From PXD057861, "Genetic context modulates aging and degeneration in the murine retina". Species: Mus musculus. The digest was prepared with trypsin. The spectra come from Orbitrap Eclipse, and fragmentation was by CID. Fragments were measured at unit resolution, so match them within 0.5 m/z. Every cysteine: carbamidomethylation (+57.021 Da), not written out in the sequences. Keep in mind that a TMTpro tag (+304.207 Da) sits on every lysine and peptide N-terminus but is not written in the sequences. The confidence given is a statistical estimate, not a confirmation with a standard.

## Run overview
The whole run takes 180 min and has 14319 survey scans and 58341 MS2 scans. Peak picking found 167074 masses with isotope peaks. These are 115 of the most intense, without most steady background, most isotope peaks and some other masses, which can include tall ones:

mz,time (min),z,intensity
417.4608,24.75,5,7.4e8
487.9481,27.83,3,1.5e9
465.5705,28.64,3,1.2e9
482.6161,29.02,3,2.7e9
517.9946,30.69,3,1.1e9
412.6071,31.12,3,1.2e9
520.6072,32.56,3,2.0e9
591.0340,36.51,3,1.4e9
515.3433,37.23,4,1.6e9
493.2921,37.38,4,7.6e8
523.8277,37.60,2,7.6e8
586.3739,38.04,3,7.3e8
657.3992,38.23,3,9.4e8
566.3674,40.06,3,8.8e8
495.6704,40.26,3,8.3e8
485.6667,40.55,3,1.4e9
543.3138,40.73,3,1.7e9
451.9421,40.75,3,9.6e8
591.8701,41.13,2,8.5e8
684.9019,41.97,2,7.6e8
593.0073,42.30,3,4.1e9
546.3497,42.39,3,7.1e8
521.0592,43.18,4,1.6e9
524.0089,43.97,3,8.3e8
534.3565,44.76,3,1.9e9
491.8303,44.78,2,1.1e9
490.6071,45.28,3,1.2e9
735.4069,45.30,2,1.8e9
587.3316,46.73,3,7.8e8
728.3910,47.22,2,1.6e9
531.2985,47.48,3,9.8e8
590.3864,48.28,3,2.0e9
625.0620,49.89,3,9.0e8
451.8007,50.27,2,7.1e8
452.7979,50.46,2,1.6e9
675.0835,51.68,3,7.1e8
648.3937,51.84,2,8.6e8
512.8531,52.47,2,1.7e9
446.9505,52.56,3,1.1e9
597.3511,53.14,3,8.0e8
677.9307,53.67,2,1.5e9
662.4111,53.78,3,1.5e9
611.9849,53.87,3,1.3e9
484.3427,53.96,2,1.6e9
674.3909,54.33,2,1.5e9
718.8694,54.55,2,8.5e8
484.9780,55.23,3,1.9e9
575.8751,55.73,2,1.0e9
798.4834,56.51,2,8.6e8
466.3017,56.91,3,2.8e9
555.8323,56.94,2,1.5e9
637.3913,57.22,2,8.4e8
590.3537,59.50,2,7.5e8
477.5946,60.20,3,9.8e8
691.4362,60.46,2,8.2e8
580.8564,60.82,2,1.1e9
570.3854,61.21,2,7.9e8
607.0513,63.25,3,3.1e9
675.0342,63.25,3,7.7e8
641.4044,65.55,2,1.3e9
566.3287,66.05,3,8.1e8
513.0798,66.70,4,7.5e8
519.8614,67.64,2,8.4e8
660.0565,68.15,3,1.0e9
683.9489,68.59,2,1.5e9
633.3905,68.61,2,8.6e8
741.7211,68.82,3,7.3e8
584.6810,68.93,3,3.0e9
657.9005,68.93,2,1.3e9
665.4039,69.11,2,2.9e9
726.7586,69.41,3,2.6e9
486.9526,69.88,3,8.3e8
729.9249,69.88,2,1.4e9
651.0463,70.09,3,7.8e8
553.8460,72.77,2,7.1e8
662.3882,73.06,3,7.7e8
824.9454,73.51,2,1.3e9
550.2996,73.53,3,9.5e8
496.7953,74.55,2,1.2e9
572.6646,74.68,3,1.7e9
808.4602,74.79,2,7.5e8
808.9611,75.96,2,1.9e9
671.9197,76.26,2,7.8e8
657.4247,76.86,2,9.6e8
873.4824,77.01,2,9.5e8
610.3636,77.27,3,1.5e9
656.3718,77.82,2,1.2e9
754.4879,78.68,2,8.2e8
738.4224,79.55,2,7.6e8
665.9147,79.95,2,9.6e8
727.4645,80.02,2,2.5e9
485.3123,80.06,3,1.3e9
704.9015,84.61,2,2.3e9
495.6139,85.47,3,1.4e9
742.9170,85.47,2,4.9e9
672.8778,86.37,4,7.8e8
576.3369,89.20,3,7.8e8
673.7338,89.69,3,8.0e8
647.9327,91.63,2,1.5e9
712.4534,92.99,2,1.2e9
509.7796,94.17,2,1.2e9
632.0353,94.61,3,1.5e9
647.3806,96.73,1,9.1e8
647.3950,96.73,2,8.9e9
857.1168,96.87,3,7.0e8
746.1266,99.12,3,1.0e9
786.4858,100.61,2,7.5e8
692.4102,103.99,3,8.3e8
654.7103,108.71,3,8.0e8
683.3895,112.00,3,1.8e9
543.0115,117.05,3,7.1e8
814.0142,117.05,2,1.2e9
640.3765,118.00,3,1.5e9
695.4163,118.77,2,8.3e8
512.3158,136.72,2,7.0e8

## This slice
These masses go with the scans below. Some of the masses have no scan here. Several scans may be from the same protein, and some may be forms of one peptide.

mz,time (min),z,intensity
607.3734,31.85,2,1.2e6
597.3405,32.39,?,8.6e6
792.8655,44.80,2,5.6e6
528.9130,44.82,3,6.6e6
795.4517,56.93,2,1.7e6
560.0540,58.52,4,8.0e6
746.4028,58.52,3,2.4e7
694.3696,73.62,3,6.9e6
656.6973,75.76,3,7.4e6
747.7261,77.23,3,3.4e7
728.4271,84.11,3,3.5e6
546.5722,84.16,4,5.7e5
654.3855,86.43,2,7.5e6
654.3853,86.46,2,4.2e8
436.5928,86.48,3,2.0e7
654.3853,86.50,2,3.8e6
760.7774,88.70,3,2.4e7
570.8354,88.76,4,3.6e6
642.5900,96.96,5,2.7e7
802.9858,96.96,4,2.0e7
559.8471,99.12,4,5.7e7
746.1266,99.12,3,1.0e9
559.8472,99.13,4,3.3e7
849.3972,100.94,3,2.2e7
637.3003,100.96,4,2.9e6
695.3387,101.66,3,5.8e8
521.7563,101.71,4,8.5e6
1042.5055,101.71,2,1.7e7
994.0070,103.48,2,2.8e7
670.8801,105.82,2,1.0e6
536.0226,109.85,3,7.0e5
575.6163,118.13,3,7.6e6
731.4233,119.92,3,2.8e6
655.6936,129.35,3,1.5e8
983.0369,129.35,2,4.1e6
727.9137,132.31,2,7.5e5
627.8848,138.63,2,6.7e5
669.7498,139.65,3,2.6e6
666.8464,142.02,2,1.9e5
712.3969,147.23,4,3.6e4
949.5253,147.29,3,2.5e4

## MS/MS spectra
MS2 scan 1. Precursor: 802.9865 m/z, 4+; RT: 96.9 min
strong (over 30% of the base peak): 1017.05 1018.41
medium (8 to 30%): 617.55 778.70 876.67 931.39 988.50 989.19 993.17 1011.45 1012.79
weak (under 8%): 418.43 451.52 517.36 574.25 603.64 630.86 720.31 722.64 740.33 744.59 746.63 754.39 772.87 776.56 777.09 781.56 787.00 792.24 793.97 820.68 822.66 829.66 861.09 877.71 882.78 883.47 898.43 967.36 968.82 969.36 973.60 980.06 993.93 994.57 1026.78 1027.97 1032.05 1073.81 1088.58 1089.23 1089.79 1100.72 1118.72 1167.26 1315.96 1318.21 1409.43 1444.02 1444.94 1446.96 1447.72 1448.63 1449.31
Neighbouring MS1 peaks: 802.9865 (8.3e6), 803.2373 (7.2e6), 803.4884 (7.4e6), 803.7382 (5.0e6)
Candidate peptides:
1. LVINGKPITIFQERDPTNIK: almost certain
From: Glyceraldehyde-3-phosphate dehydrogenase (Gapdh, P16858)
Ions assigned:
418.43: b1
451.52: y1
517.36: b2
617.55: b6^2
722.64: b8^2
744.59: b4
778.70: b15^3
829.66: b10^2
876.67: y5
877.71: y5 isotope
931.39: y19^3 or y13-H2O^2
988.50: y14^2
1032.05: b13^2
1167.26: b15^2
1444.02: b8
1444.94: b8 isotope

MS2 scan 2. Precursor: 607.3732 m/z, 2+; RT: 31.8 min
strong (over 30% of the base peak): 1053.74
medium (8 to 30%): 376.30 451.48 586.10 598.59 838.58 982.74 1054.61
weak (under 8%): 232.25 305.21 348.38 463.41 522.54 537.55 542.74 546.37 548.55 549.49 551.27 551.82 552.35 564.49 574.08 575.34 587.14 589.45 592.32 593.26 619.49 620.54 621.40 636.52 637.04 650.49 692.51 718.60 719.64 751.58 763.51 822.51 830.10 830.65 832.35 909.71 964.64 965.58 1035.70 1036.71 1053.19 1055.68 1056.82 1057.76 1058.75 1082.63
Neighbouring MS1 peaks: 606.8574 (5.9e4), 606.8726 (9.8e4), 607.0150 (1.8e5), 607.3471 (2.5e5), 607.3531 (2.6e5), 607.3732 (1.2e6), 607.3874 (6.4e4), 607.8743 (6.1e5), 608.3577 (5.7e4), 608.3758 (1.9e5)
Candidate peptides:
1. ASTGAAK: almost certain
From: Glyceraldehyde-3-phosphate dehydrogenase (Gapdh, P16858)
Ions assigned:
348.38: a1
376.30: b1 or y5^2
451.48: y1
463.41: b2
522.54: y2
564.49: b3
598.59: precursor-H2O^2
621.40: b4
650.49: y4
692.51: b5
751.58: y5
763.51: b6
838.58: y6

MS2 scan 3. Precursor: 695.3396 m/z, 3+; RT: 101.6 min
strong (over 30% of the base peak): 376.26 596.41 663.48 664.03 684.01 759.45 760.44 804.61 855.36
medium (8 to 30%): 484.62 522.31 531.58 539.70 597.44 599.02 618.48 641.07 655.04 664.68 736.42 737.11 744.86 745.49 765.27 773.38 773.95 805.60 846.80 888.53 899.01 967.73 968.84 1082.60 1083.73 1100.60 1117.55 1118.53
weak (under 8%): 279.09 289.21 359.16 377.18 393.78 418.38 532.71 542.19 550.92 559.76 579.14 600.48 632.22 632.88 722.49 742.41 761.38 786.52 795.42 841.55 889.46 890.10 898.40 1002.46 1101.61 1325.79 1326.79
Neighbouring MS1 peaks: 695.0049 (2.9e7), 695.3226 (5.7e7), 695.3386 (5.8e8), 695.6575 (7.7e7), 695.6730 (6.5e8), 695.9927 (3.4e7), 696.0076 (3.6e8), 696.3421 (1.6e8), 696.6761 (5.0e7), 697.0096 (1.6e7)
Candidate peptides:
1. LISWYDNEYGYSNR: almost certain
From: Glyceraldehyde-3-phosphate dehydrogenase (Gapdh, P16858)
Ions assigned:
289.21: y2
376.26: y3
377.18: y3 isotope
418.38: b1
484.62: b5^2
522.31: y4-NH3
531.58: b2
532.71: b2 isotope
596.41: y5
597.44: y5 isotope
599.02: b7^2
600.48: b3-H2O
618.48: b3
641.07: y10^2
663.48: b8^2
742.41: y6-NH3
744.86: b9^2
759.45: y6
760.44: y6 isotope
773.38: b10^2
786.52: b4-H2O
804.61: b4
805.60: b4 isotope
855.36: b11^2
888.53: y7
889.46: y7 isotope
967.73: b5
1002.46: y8
1082.60: b6
1117.55: y9
1118.53: y9 isotope
1325.79: b8
1326.79: b8 isotope

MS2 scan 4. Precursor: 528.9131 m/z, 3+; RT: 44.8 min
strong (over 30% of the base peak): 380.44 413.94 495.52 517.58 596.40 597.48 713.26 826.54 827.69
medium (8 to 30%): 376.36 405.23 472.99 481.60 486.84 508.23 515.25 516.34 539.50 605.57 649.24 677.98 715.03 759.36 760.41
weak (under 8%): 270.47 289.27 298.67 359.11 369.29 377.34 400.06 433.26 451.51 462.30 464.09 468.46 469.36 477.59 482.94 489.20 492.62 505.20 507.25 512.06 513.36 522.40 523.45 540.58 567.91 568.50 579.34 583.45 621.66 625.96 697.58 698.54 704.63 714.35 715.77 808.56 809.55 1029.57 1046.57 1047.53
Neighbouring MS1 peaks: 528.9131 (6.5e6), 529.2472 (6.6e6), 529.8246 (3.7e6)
Relative to scan 3, this peptide measures about 499.28 Da lighter. The peaks in common include scan 3's y2, y3, y5 and y6. Shifted by that mass, divided by the ion's charge: scan 3's b5 to 468.46 (b1 here), b6 to 583.45 (b2 here), b8 to 826.54 (b4 here), b8^2 to 413.94 (b4^2 here), b9^2 to 495.52 (b5^2 here).
Candidate peptides:
1. YDNEYGYSNR: almost certain
From: Glyceraldehyde-3-phosphate dehydrogenase (Gapdh, P16858) (or a close relative)
Ions assigned:
289.27: y2
376.36: y3
377.34: y3 isotope
380.44: y6^2
413.94: b4^2
468.46: b1
495.52: b5^2
522.40: y4-NH3
539.50: y4
540.58: y4 isotope
583.45: b2
596.40: y5
605.57: b7^2
649.24: b8^2
697.58: b3
698.54: b3 isotope
759.36: y6
808.56: b4-H2O
826.54: b4
827.69: b4 isotope
1046.57: b6
1047.53: b6 isotope

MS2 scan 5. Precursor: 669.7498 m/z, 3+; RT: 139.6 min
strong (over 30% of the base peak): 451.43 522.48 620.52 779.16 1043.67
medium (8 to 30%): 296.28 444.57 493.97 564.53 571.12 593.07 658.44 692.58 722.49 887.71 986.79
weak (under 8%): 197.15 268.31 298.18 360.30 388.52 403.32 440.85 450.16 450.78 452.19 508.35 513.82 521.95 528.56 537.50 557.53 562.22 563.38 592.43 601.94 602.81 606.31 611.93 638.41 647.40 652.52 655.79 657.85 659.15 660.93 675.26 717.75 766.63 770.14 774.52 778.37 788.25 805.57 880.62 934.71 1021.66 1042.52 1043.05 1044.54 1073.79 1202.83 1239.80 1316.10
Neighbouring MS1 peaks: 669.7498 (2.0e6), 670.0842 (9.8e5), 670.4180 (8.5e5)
Candidate peptides:
1. ADLLGIVSELQLK: almost certain
From: Optineurin (Optn, Q8K3K8)
Ions assigned:
444.57: b6^2
451.43: y1
493.97: b7^2
528.56: b8-H2O^2
537.50: b8^2
564.53: y2
593.07: b9-H2O^2
601.94: b9^2
658.44: b10^2
692.58: y3
722.49: b11^2
770.14: b12-H2O^2
774.52: b5
779.16: b12^2
805.57: y4
887.71: b6
934.71: y5
986.79: b7
1021.66: y6
1073.79: b8
1202.83: b9

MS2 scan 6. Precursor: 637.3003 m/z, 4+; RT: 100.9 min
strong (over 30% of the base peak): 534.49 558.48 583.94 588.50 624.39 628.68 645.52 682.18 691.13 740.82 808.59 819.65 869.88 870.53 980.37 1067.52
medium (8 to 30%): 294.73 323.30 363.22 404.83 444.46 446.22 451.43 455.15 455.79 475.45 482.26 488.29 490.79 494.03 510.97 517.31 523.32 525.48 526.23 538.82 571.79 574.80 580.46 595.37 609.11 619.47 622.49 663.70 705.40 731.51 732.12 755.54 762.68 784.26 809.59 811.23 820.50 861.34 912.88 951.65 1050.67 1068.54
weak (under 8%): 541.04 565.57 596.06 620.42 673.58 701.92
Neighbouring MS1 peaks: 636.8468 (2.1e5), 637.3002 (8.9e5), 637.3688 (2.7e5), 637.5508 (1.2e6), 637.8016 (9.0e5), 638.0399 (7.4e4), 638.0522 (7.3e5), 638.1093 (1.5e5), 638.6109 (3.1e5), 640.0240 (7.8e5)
Candidate peptides:
1. GILGYTEDQVVSCDFNSNSH: almost certain
From: Glyceraldehyde-3-phosphate dehydrogenase (Gapdh, P16858)
Ions assigned:
475.45: b2
490.79: y8^2
534.49: y9^2
558.48: y5
583.94: y10^2
588.50: b3
645.52: b4
682.18: b10-H2O^2
691.13: b10^2
705.40: y6
731.51: b11-H2O^2
740.82: b11^2
784.26: b12^2
808.59: b5
809.59: b5 isotope
819.65: y14^2
869.88: y15^2
951.65: y16^2
980.37: y8
1067.52: y9
1068.54: y9 isotope

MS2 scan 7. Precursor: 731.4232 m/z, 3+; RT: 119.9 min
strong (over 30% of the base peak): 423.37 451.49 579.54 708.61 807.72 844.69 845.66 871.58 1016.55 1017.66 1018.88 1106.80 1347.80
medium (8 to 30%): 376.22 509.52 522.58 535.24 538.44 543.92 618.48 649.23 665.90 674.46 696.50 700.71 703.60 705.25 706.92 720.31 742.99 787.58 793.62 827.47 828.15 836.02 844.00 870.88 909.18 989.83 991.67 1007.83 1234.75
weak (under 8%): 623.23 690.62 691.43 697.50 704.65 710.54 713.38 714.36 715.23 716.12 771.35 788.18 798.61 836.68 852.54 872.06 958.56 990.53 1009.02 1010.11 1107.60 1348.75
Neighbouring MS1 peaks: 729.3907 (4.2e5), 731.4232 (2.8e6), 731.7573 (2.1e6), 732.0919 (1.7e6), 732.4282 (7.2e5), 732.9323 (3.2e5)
Candidate peptides:
1. AAFGGHLEAVEELLK: highly likely
From: IQ motif and ankyrin repeat domain-containing protein 1 (Iqank1, Q3TYL0)
Ions assigned:
376.22: b1
423.37: b6^2
451.49: y1
674.46: y9^2
690.62: b5-H2O
708.61: b5
742.99: y10^2
827.47: b6-H2O
871.58: b14^2
909.18: y14^2
958.56: b7
1234.75: y8
1347.80: y9
1348.75: y9 isotope

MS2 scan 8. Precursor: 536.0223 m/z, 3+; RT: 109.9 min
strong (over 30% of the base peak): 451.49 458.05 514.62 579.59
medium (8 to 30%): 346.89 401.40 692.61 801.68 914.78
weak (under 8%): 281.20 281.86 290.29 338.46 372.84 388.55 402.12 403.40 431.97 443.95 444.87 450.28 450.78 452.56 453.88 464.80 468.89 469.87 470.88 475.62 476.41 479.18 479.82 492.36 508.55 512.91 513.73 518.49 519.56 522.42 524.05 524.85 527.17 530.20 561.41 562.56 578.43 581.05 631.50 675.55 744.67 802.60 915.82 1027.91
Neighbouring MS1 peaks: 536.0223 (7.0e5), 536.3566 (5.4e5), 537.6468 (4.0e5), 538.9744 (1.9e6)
Candidate peptides:
1. AIAALGLLQK: almost certain
From: CCR4-NOT transcription complex subunit 1 (Cnot1, Q6ZQ08)
Ions assigned:
290.29: y2^2
346.89: y3^2
372.84: b5^2
401.40: b6^2
431.97: y5^2
451.49: y1
452.56: y1 isotope
458.05: b7^2
514.62: b8^2
530.20: precursor-H2O^3
562.56: y2-NH3
578.43: b9^2
579.59: y2
692.61: y3
744.67: b5
801.68: b6
802.60: b6 isotope
914.78: b7
915.82: b7 isotope
1027.91: b8

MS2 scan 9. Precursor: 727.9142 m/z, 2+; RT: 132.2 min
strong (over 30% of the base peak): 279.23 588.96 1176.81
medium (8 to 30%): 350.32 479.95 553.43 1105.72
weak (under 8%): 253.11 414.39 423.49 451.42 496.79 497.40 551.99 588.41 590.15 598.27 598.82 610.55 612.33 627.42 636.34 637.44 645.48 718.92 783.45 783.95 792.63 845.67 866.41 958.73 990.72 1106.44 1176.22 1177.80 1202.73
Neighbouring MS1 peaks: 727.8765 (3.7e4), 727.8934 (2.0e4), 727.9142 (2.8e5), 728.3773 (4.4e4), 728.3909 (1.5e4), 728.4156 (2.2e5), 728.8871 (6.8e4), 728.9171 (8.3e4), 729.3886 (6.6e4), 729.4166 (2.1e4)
Candidate peptides:
1. ATPASILFAPY: almost certain
From: Zinc finger protein 385B (Znf385b, Q8BXJ8)
Ions assigned:
279.23: y2
350.32: y3
645.48: b4
718.92: precursor-H2O^2
845.67: b6
958.73: b7
1105.72: b8
1176.81: b9
1177.80: b9 isotope

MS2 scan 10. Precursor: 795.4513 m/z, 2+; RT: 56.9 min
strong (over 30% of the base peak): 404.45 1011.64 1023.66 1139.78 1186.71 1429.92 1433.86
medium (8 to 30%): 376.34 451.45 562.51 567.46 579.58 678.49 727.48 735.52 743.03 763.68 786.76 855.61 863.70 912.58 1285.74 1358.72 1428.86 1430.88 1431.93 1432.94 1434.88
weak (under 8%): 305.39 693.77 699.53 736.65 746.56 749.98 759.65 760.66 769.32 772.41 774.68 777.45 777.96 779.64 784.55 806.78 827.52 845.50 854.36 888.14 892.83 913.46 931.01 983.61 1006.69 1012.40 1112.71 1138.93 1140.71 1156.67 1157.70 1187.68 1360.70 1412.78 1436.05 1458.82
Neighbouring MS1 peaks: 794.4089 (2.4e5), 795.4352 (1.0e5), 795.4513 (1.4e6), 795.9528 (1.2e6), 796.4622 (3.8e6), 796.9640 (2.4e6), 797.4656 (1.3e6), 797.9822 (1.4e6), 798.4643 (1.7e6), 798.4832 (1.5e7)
Candidate peptides:
1. VYCGAGVQK: almost certain
From: Protein-L-isoaspartate O-methyltransferase domain-containing protein 2 (Pcmtd2, Q8BHD8)
Ions assigned:
376.34: a1
404.45: b1
451.45: y1
562.51: y2-NH3
567.46: b2
579.58: y2
678.49: y3
699.53: a3
727.48: b3
735.52: y4
736.65: y4 isotope
784.55: b4
786.76: precursor-H2O^2
827.52: a5
855.61: b5
863.70: y6
912.58: b6
913.46: b6 isotope
983.61: a7
1006.69: y7-NH3
1011.64: b7
1023.66: y7
1139.78: b8
1140.71: b8 isotope
1186.71: y8
1187.68: y8 isotope

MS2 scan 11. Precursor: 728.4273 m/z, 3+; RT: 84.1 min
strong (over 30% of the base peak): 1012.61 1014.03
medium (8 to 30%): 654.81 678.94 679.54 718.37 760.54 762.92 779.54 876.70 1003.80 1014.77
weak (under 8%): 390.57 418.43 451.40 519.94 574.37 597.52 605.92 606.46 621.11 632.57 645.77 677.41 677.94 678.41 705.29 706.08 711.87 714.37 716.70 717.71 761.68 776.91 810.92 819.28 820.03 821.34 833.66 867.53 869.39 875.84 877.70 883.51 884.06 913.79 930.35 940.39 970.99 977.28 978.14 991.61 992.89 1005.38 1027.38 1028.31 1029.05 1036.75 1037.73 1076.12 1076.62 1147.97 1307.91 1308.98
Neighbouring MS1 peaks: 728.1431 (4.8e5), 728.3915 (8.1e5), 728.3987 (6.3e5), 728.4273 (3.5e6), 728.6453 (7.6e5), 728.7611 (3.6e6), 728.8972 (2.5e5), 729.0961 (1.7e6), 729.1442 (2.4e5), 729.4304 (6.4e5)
Against scan 1, the neutral mass is about 1025.66 Da lighter. The peaks in common include scan 1's b1, y1 and y5. Shifted by that mass, divided by the ion's charge: that scan's b15^2 to 654.81 (b8^2 here).
Candidate peptides:
1. ITIFQERDPTNIK: almost certain
From: Glyceraldehyde-3-phosphate dehydrogenase (Gapdh, P16858)
Ions assigned:
418.43: b1
451.40: y1
574.37: y7^2
632.57: b3
654.81: b8^2
779.54: y4 or b4
876.70: y5
877.70: y5 isotope
883.51: y12^2
991.61: y6
1036.75: b6
1307.91: b8
1308.98: b8 isotope

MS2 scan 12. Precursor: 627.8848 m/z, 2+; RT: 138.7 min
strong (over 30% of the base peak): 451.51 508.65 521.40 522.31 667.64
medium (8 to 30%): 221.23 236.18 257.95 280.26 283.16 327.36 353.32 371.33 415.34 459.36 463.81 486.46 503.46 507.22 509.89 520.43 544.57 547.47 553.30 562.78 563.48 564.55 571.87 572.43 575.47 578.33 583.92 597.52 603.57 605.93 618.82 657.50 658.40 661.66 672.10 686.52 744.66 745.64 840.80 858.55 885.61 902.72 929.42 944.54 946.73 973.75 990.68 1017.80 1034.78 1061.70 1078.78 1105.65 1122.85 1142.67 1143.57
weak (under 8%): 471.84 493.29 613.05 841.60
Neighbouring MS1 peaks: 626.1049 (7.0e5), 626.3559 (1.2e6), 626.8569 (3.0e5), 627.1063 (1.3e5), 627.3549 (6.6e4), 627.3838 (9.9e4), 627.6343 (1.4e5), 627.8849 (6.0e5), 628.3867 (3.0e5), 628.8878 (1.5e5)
Candidate peptides: no confident match

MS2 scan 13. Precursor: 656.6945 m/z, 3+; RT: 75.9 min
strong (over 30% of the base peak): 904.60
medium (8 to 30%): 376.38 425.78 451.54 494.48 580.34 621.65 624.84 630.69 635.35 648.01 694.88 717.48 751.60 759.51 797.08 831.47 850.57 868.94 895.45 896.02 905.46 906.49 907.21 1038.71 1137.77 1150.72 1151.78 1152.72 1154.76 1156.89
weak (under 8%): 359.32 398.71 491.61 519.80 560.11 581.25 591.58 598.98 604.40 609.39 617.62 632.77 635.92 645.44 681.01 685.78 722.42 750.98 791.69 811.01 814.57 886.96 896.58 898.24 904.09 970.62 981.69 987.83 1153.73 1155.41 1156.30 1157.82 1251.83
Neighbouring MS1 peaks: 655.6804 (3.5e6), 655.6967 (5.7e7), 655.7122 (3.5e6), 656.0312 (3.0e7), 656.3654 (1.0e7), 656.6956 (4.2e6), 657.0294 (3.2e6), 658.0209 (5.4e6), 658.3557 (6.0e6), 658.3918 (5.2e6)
Candidate peptides:
1. APMFVMGVNHEK: almost certain
From: Glyceraldehyde-3-phosphate dehydrogenase (Gapdh, P16858)
Ions assigned:
359.32: y3^2
376.38: b1
451.54: y1
491.61: b6^2
494.48: y6^2
560.11: y7^2
580.34: y2
581.25: y2 isotope
604.40: b3
609.39: y8^2
617.62: b9-H2O^2
694.88: b10^2
717.48: y3
751.60: b4
759.51: b11^2
797.08: y11^2
814.57: y4-NH3
831.47: y4
850.57: b5
981.69: b6
987.83: y6
1038.71: b7
1137.77: b8
1251.83: b9

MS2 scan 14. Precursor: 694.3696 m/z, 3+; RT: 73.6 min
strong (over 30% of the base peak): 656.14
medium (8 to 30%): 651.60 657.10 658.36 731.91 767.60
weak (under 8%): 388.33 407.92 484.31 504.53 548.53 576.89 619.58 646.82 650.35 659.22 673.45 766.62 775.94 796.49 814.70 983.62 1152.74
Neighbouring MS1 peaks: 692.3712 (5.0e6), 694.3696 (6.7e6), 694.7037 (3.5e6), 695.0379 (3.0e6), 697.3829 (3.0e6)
Candidate peptides:
1. SSGPYGGGGQYFAKP: highly likely
From: Heterogeneous nuclear ribonucleoprotein A1 (Hnrnpa1, P49312)
Ions assigned:
548.53: y2
576.89: b10^2
619.58: y3
656.14: b14^3
658.36: b11^2
731.91: b12^2
766.62: y4
767.60: b13^2
983.62: b14^2
1152.74: b10

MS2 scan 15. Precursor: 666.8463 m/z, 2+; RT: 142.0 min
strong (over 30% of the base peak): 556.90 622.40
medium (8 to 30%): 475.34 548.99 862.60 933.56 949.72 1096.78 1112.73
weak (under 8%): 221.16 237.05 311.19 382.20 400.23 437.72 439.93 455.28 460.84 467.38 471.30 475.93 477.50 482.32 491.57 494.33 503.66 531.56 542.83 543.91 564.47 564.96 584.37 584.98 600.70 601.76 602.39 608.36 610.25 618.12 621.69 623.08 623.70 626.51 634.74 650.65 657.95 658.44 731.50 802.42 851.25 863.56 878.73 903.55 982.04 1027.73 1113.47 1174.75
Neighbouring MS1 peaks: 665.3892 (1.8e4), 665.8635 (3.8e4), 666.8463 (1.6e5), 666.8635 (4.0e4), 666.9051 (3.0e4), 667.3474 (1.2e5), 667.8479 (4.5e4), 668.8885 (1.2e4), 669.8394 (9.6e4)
Candidate peptides:
1. VVDLMAYM[Oxidation]A: about even
2. VVDLM[Oxidation]AYMA: about even
Too few site-determining ions to place the modification firmly.
From: Glyceraldehyde-3-phosphate dehydrogenase (Gapdh, P16858)
Ions assigned (first sequence):
237.05: y2
400.23: y3
475.34: a2
584.37: y5-H2O
657.95: precursor-H2O^2
731.50: b4
862.60: b5
863.56: b5 isotope
933.56: b6
1096.78: b7

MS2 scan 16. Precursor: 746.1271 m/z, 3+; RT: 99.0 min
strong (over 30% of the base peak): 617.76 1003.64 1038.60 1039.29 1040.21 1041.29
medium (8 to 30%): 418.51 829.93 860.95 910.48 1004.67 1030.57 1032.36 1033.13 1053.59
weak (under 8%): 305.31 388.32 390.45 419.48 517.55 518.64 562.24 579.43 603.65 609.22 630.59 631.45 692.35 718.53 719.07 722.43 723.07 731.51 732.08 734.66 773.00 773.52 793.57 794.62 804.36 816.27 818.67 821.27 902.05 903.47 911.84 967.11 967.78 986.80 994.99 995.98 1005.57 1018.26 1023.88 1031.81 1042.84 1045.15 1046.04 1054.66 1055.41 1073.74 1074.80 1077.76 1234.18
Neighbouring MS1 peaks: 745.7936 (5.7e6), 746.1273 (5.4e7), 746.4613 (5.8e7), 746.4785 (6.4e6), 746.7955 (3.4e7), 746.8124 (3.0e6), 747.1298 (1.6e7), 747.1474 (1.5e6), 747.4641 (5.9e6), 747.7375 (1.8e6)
Against scan 1, the neutral mass is about 972.56 Da lighter. Shared peaks include scan 1's b1, b2, b6^2 and b10^2.
Candidate peptides:
1. LVINGKPITIFQER: almost certain
From: Glyceraldehyde-3-phosphate dehydrogenase (Gapdh, P16858)
Ions assigned:
390.45: a1
418.51: b1
419.48: b1 isotope
517.55: b2
518.64: b2 isotope
579.43: y4
617.76: b6^2
630.59: b3
631.45: b3 isotope
773.00: b9^2
793.57: y6
794.62: y6 isotope
804.36: y11^2
829.93: b10^2
860.95: y12^2
903.47: b11^2
910.48: y13^2
967.11: b12^2
1003.64: y8
1004.67: y8 isotope

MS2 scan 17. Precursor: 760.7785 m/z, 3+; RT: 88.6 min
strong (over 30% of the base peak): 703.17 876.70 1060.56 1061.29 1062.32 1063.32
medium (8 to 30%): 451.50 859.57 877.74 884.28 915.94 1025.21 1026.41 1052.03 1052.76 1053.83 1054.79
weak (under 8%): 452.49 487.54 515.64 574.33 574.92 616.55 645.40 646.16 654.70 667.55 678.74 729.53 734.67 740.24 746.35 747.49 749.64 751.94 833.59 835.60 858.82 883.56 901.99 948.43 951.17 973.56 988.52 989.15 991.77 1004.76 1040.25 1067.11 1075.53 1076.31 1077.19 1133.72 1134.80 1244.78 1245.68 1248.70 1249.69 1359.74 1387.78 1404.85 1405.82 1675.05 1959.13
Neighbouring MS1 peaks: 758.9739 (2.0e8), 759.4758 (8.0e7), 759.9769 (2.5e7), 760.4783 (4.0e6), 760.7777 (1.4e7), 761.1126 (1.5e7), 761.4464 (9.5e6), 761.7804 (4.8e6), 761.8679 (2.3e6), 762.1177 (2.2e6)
Against scan 11, this peptide measures about 97.05 Da heavier. The peaks in common include scan 11's y1, y6, y7^2 and y12^2. Shifted by that mass: scan 11's b3 to 729.53 (b4 here), b6 to 1133.72 (b7 here).
Candidate peptides:
1. PITIFQERDPTNIK: almost certain
From: Glyceraldehyde-3-phosphate dehydrogenase (Gapdh, P16858)
Ions assigned:
451.50: y1
452.49: y1 isotope
574.33: y7^2
616.55: b3
645.40: b8^2
703.17: y9^2 or b9^2
729.53: b4
876.70: y5 or b5
883.56: y12^2
915.94: b13^2
973.56: y6-H2O
991.77: y6
1004.76: b6
1133.72: b7
1134.80: b7 isotope

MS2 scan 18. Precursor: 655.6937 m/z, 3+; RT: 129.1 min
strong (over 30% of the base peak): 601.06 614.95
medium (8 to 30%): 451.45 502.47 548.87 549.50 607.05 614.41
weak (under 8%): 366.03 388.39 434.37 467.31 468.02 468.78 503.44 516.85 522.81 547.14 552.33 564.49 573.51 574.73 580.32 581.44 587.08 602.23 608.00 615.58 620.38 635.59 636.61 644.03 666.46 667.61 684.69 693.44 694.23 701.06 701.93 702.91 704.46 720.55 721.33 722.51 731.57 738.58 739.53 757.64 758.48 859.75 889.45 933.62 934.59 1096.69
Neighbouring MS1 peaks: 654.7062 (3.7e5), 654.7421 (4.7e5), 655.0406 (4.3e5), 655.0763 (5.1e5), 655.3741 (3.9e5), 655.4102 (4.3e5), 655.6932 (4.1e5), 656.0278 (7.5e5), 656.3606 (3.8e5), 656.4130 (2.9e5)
Candidate peptides:
1. VVDLMAYMASKE: highly likely
From: Glyceraldehyde-3-phosphate dehydrogenase (Gapdh, P16858)
Ions assigned:
467.31: b6^2
548.87: b7^2
552.33: y7^2
580.32: y2
581.44: y2 isotope
614.41: b8^2
667.61: y3
693.44: b10^2
720.55: y4-H2O
738.58: y4
739.53: y4 isotope
933.62: b6
934.59: b6 isotope

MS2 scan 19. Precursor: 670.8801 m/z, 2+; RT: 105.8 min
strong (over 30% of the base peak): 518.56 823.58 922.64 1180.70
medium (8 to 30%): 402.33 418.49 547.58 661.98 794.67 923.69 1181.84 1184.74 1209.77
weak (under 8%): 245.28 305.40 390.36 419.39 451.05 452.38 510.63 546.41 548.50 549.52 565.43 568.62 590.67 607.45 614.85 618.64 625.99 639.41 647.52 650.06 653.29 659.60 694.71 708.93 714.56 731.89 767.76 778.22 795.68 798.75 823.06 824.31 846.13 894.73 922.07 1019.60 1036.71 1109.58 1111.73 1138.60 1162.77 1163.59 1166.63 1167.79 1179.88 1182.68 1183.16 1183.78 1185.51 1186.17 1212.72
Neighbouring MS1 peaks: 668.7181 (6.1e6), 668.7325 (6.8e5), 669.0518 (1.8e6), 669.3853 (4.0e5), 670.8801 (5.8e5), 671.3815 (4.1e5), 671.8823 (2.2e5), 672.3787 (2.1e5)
Candidate peptides:
1. LEFEVPFR: almost certain
From: FACT complex subunit SPT16 (Supt16h, Q920B9)
Ions assigned:
305.40: y2-NH3
390.36: a1
402.33: y3-NH3
418.49: b1
518.56: y4
547.58: b2
647.52: y5
661.98: precursor-H2O^2
794.67: y6
823.58: b4
894.73: a5
922.64: b5
1166.63: b7
1167.79: b7 isotope

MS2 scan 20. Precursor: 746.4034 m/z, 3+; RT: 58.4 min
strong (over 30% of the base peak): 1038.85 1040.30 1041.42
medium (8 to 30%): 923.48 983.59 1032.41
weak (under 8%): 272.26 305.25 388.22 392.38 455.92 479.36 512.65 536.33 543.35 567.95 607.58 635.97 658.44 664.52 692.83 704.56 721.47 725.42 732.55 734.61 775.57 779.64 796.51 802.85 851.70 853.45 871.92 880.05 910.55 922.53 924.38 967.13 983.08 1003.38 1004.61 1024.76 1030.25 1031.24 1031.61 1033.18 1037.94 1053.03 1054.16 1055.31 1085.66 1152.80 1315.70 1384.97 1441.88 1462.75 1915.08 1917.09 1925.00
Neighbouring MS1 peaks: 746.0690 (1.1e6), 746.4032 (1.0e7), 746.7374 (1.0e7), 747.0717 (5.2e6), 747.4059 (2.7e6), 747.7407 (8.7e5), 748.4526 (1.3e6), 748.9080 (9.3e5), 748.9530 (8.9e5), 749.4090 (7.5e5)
Compared with scan 14, this peptide measures about 156.10 Da heavier. Recurring here: that scan's b11^2 and b14^2. Moved by the same mass: that scan's y2 to 704.56 (y3 here), y3 to 775.57 (y4 here), y4 to 922.53 (y5 here).
Candidate peptides:
1. SSGPYGGGGQYFAKPR: almost certain
From: Heterogeneous nuclear ribonucleoprotein A1 (Hnrnpa1, P49312)
Ions assigned:
272.26: y2
392.38: b1
479.36: b2
512.65: b9^2
536.33: b3
658.44: b11^2
692.83: y10^2
704.56: y3
721.47: y11^2
775.57: y4
796.51: b5
851.70: y13^2
853.45: b6
880.05: y14^2
922.53: y5
923.48: y15^2
983.59: b14^2
1032.41: b15^2
1085.66: y6
1315.70: b11
1441.88: y11
1462.75: b12

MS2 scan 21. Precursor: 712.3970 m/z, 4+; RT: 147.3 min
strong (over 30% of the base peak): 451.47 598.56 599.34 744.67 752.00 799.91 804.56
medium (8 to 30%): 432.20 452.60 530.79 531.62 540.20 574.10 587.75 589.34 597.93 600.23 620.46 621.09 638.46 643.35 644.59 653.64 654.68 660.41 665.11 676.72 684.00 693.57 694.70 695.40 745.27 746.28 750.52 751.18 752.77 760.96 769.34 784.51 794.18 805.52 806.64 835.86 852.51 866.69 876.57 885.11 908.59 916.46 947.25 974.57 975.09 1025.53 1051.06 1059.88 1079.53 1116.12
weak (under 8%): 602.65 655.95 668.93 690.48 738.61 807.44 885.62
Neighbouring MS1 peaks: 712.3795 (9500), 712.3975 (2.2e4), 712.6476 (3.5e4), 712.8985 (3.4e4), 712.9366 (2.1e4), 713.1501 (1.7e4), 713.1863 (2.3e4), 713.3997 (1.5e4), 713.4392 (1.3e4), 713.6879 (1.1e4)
Candidate peptides:
1. GQESVGSEVETLSIQVTSLFK: highly likely
From: Optineurin (Optn, Q8K3K8)
Ions assigned:
451.47: y1
452.60: y1 isotope
598.56: y2
693.57: y3-H2O
752.00: b12-H2O^2
760.96: b12^2
804.56: b13^2
835.86: y12^2
885.11: y13^2
974.57: b16^2

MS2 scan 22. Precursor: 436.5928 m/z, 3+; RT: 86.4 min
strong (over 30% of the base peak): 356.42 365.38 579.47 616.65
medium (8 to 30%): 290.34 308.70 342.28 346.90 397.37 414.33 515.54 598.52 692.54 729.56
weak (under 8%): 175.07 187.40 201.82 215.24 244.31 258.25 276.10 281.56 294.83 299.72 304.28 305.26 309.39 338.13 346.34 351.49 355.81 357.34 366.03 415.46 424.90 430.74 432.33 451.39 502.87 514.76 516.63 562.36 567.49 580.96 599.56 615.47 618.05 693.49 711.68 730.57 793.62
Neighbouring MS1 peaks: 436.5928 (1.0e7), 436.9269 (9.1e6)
Compared with scan 16, this peptide measures about 928.60 Da lighter. The peaks in common include that scan's y4 and y6. Shifted by that mass, divided by the ion's charge: that scan's b10^2 to 365.38 (b4^2 here).
Candidate peptides:
1. PITIFQER: almost certain
From: Glyceraldehyde-3-phosphate dehydrogenase (Gapdh, P16858)
Ions assigned:
290.34: y4^2
304.28: y2
346.90: y5^2
356.42: b4-H2O^2
365.38: b4^2
397.37: y6^2
414.33: y3-H2O
432.33: y3
515.54: b2
516.63: b2 isotope
567.49: b7^2
579.47: y4
598.52: b3-H2O
599.56: b3-H2O isotope
616.65: b3
692.54: y5
693.49: y5 isotope
729.56: b4
730.57: b4 isotope
793.62: y6

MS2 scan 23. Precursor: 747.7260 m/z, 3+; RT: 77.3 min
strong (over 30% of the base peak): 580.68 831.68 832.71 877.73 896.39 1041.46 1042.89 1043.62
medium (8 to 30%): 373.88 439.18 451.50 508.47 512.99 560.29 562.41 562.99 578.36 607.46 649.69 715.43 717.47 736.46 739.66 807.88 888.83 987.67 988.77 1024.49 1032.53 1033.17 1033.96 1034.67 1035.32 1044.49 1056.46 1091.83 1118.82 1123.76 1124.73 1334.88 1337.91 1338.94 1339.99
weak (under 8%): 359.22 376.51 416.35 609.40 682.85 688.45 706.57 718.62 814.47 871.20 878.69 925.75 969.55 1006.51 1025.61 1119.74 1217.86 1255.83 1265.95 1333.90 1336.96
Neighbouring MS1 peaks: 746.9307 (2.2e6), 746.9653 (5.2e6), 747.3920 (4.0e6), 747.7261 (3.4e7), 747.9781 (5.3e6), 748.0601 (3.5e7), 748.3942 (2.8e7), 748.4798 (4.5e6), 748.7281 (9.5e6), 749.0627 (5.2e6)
Against scan 13, the neutral mass is about 273.09 Da heavier. Recurring here: that scan's y1, y2, y3, y4, y6, y7^2 and y8^2. Shifted by that mass, divided by the ion's charge: scan 13's b1 to 649.69 (b4 here), b3 to 877.73 (b6 here), b4 to 1024.49 (b7 here), b5 to 1123.76 (b8 here), b11^2 to 896.39 (b14^2 here).
Candidate peptides:
1. SADAPMFVMGVNHEK: almost certain
From: Glyceraldehyde-3-phosphate dehydrogenase (Gapdh, P16858)
Ions assigned:
373.88: y7^3 or b5^2
416.35: y4^2
451.50: y1
512.99: b7^2
560.29: y7^2
562.41: b8^2 or y2-H2O
578.36: b3
580.68: y2
609.40: y8^2
649.69: b4
717.47: y3
739.66: y10-H2O^2
831.68: y4
832.71: y12^2
877.73: b6
878.69: b6 isotope
896.39: b14^2
925.75: y14^2
987.67: y6
988.77: y6 isotope
1024.49: b7
1025.61: b7 isotope
1118.82: y7
1119.74: y7 isotope
1123.76: b8
1124.73: b8 isotope
1217.86: y8

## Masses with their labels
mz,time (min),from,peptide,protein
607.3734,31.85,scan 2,ASTGAAK,Gapdh
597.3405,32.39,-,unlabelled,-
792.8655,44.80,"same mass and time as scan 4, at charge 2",YDNEYGYSNR,Gapdh (or a close relative)
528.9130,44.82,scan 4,YDNEYGYSNR,Gapdh (or a close relative)
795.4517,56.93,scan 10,VYCGAGVQK,Pcmtd2
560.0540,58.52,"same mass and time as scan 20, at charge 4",SSGPYGGGGQYFAKPR,Hnrnpa1
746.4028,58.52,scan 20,SSGPYGGGGQYFAKPR,Hnrnpa1
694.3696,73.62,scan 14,SSGPYGGGGQYFAKP,Hnrnpa1
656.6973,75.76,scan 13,APMFVMGVNHEK,Gapdh
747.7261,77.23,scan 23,SADAPMFVMGVNHEK,Gapdh
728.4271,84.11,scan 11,ITIFQERDPTNIK,Gapdh
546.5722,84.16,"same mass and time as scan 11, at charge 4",ITIFQERDPTNIK,Gapdh
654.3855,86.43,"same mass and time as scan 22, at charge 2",PITIFQER,Gapdh
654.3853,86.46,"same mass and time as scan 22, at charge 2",PITIFQER,Gapdh
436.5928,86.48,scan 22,PITIFQER,Gapdh
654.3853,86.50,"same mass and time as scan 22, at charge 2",PITIFQER,Gapdh
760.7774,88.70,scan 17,PITIFQERDPTNIK,Gapdh
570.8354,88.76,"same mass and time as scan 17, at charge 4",PITIFQERDPTNIK,Gapdh
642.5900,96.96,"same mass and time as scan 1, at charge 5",LVINGKPITIFQERDPTNIK,Gapdh
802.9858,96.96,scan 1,LVINGKPITIFQERDPTNIK,Gapdh
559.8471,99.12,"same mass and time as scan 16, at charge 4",LVINGKPITIFQER,Gapdh
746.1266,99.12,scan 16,LVINGKPITIFQER,Gapdh
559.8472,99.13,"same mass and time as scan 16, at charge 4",LVINGKPITIFQER,Gapdh
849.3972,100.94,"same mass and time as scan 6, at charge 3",GILGYTEDQVVSCDFNSNSH,Gapdh
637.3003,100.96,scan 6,GILGYTEDQVVSCDFNSNSH,Gapdh
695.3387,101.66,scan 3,LISWYDNEYGYSNR,Gapdh
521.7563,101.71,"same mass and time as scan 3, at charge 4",LISWYDNEYGYSNR,Gapdh
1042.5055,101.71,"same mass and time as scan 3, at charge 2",LISWYDNEYGYSNR,Gapdh
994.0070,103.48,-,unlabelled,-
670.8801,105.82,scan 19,LEFEVPFR,Supt16h
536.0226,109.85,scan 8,AIAALGLLQK,Cnot1
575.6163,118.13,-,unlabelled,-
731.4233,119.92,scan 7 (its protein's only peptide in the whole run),AAFGGHLEAVEELLK,Iqank1 (rests on one peptide)
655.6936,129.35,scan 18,VVDLMAYMASKE,Gapdh
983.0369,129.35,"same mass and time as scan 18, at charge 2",VVDLMAYMASKE,Gapdh
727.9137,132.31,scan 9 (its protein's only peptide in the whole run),ATPASILFAPY,Znf385b (rests on one peptide)
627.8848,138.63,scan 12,unlabelled,-
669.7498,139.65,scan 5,ADLLGIVSELQLK,Optn
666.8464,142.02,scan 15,VVDLMAYM[Oxidation]A (site uncertain),Gapdh
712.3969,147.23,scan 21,GQESVGSEVETLSIQVTSLFK,Optn
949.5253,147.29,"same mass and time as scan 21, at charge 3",GQESVGSEVETLSIQVTSLFK,Optn

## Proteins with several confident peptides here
- Scans 1, 2, 3, 4, 6, 11, 13, 15, 16, 17, 18, 22 and 23: 13 peptides of Glyceraldehyde-3-phosphate dehydrogenase (Gapdh, P16858). These scans cover residues 65-84, 123-137, 207-213, 270-289 and 308-333 of its 333 residues. 1 of the peptides could also come from a close relative.
- Scans 5 and 21: 2 peptides of Optineurin (Optn, Q8K3K8). These scans cover residues 165-177 and 294-314 of its 584 residues.
- Scans 14 and 20: 2 peptides of Heterogeneous nuclear ribonucleoprotein A1 (Hnrnpa1, P49312). These scans cover residues 285-300 of its 320 residues.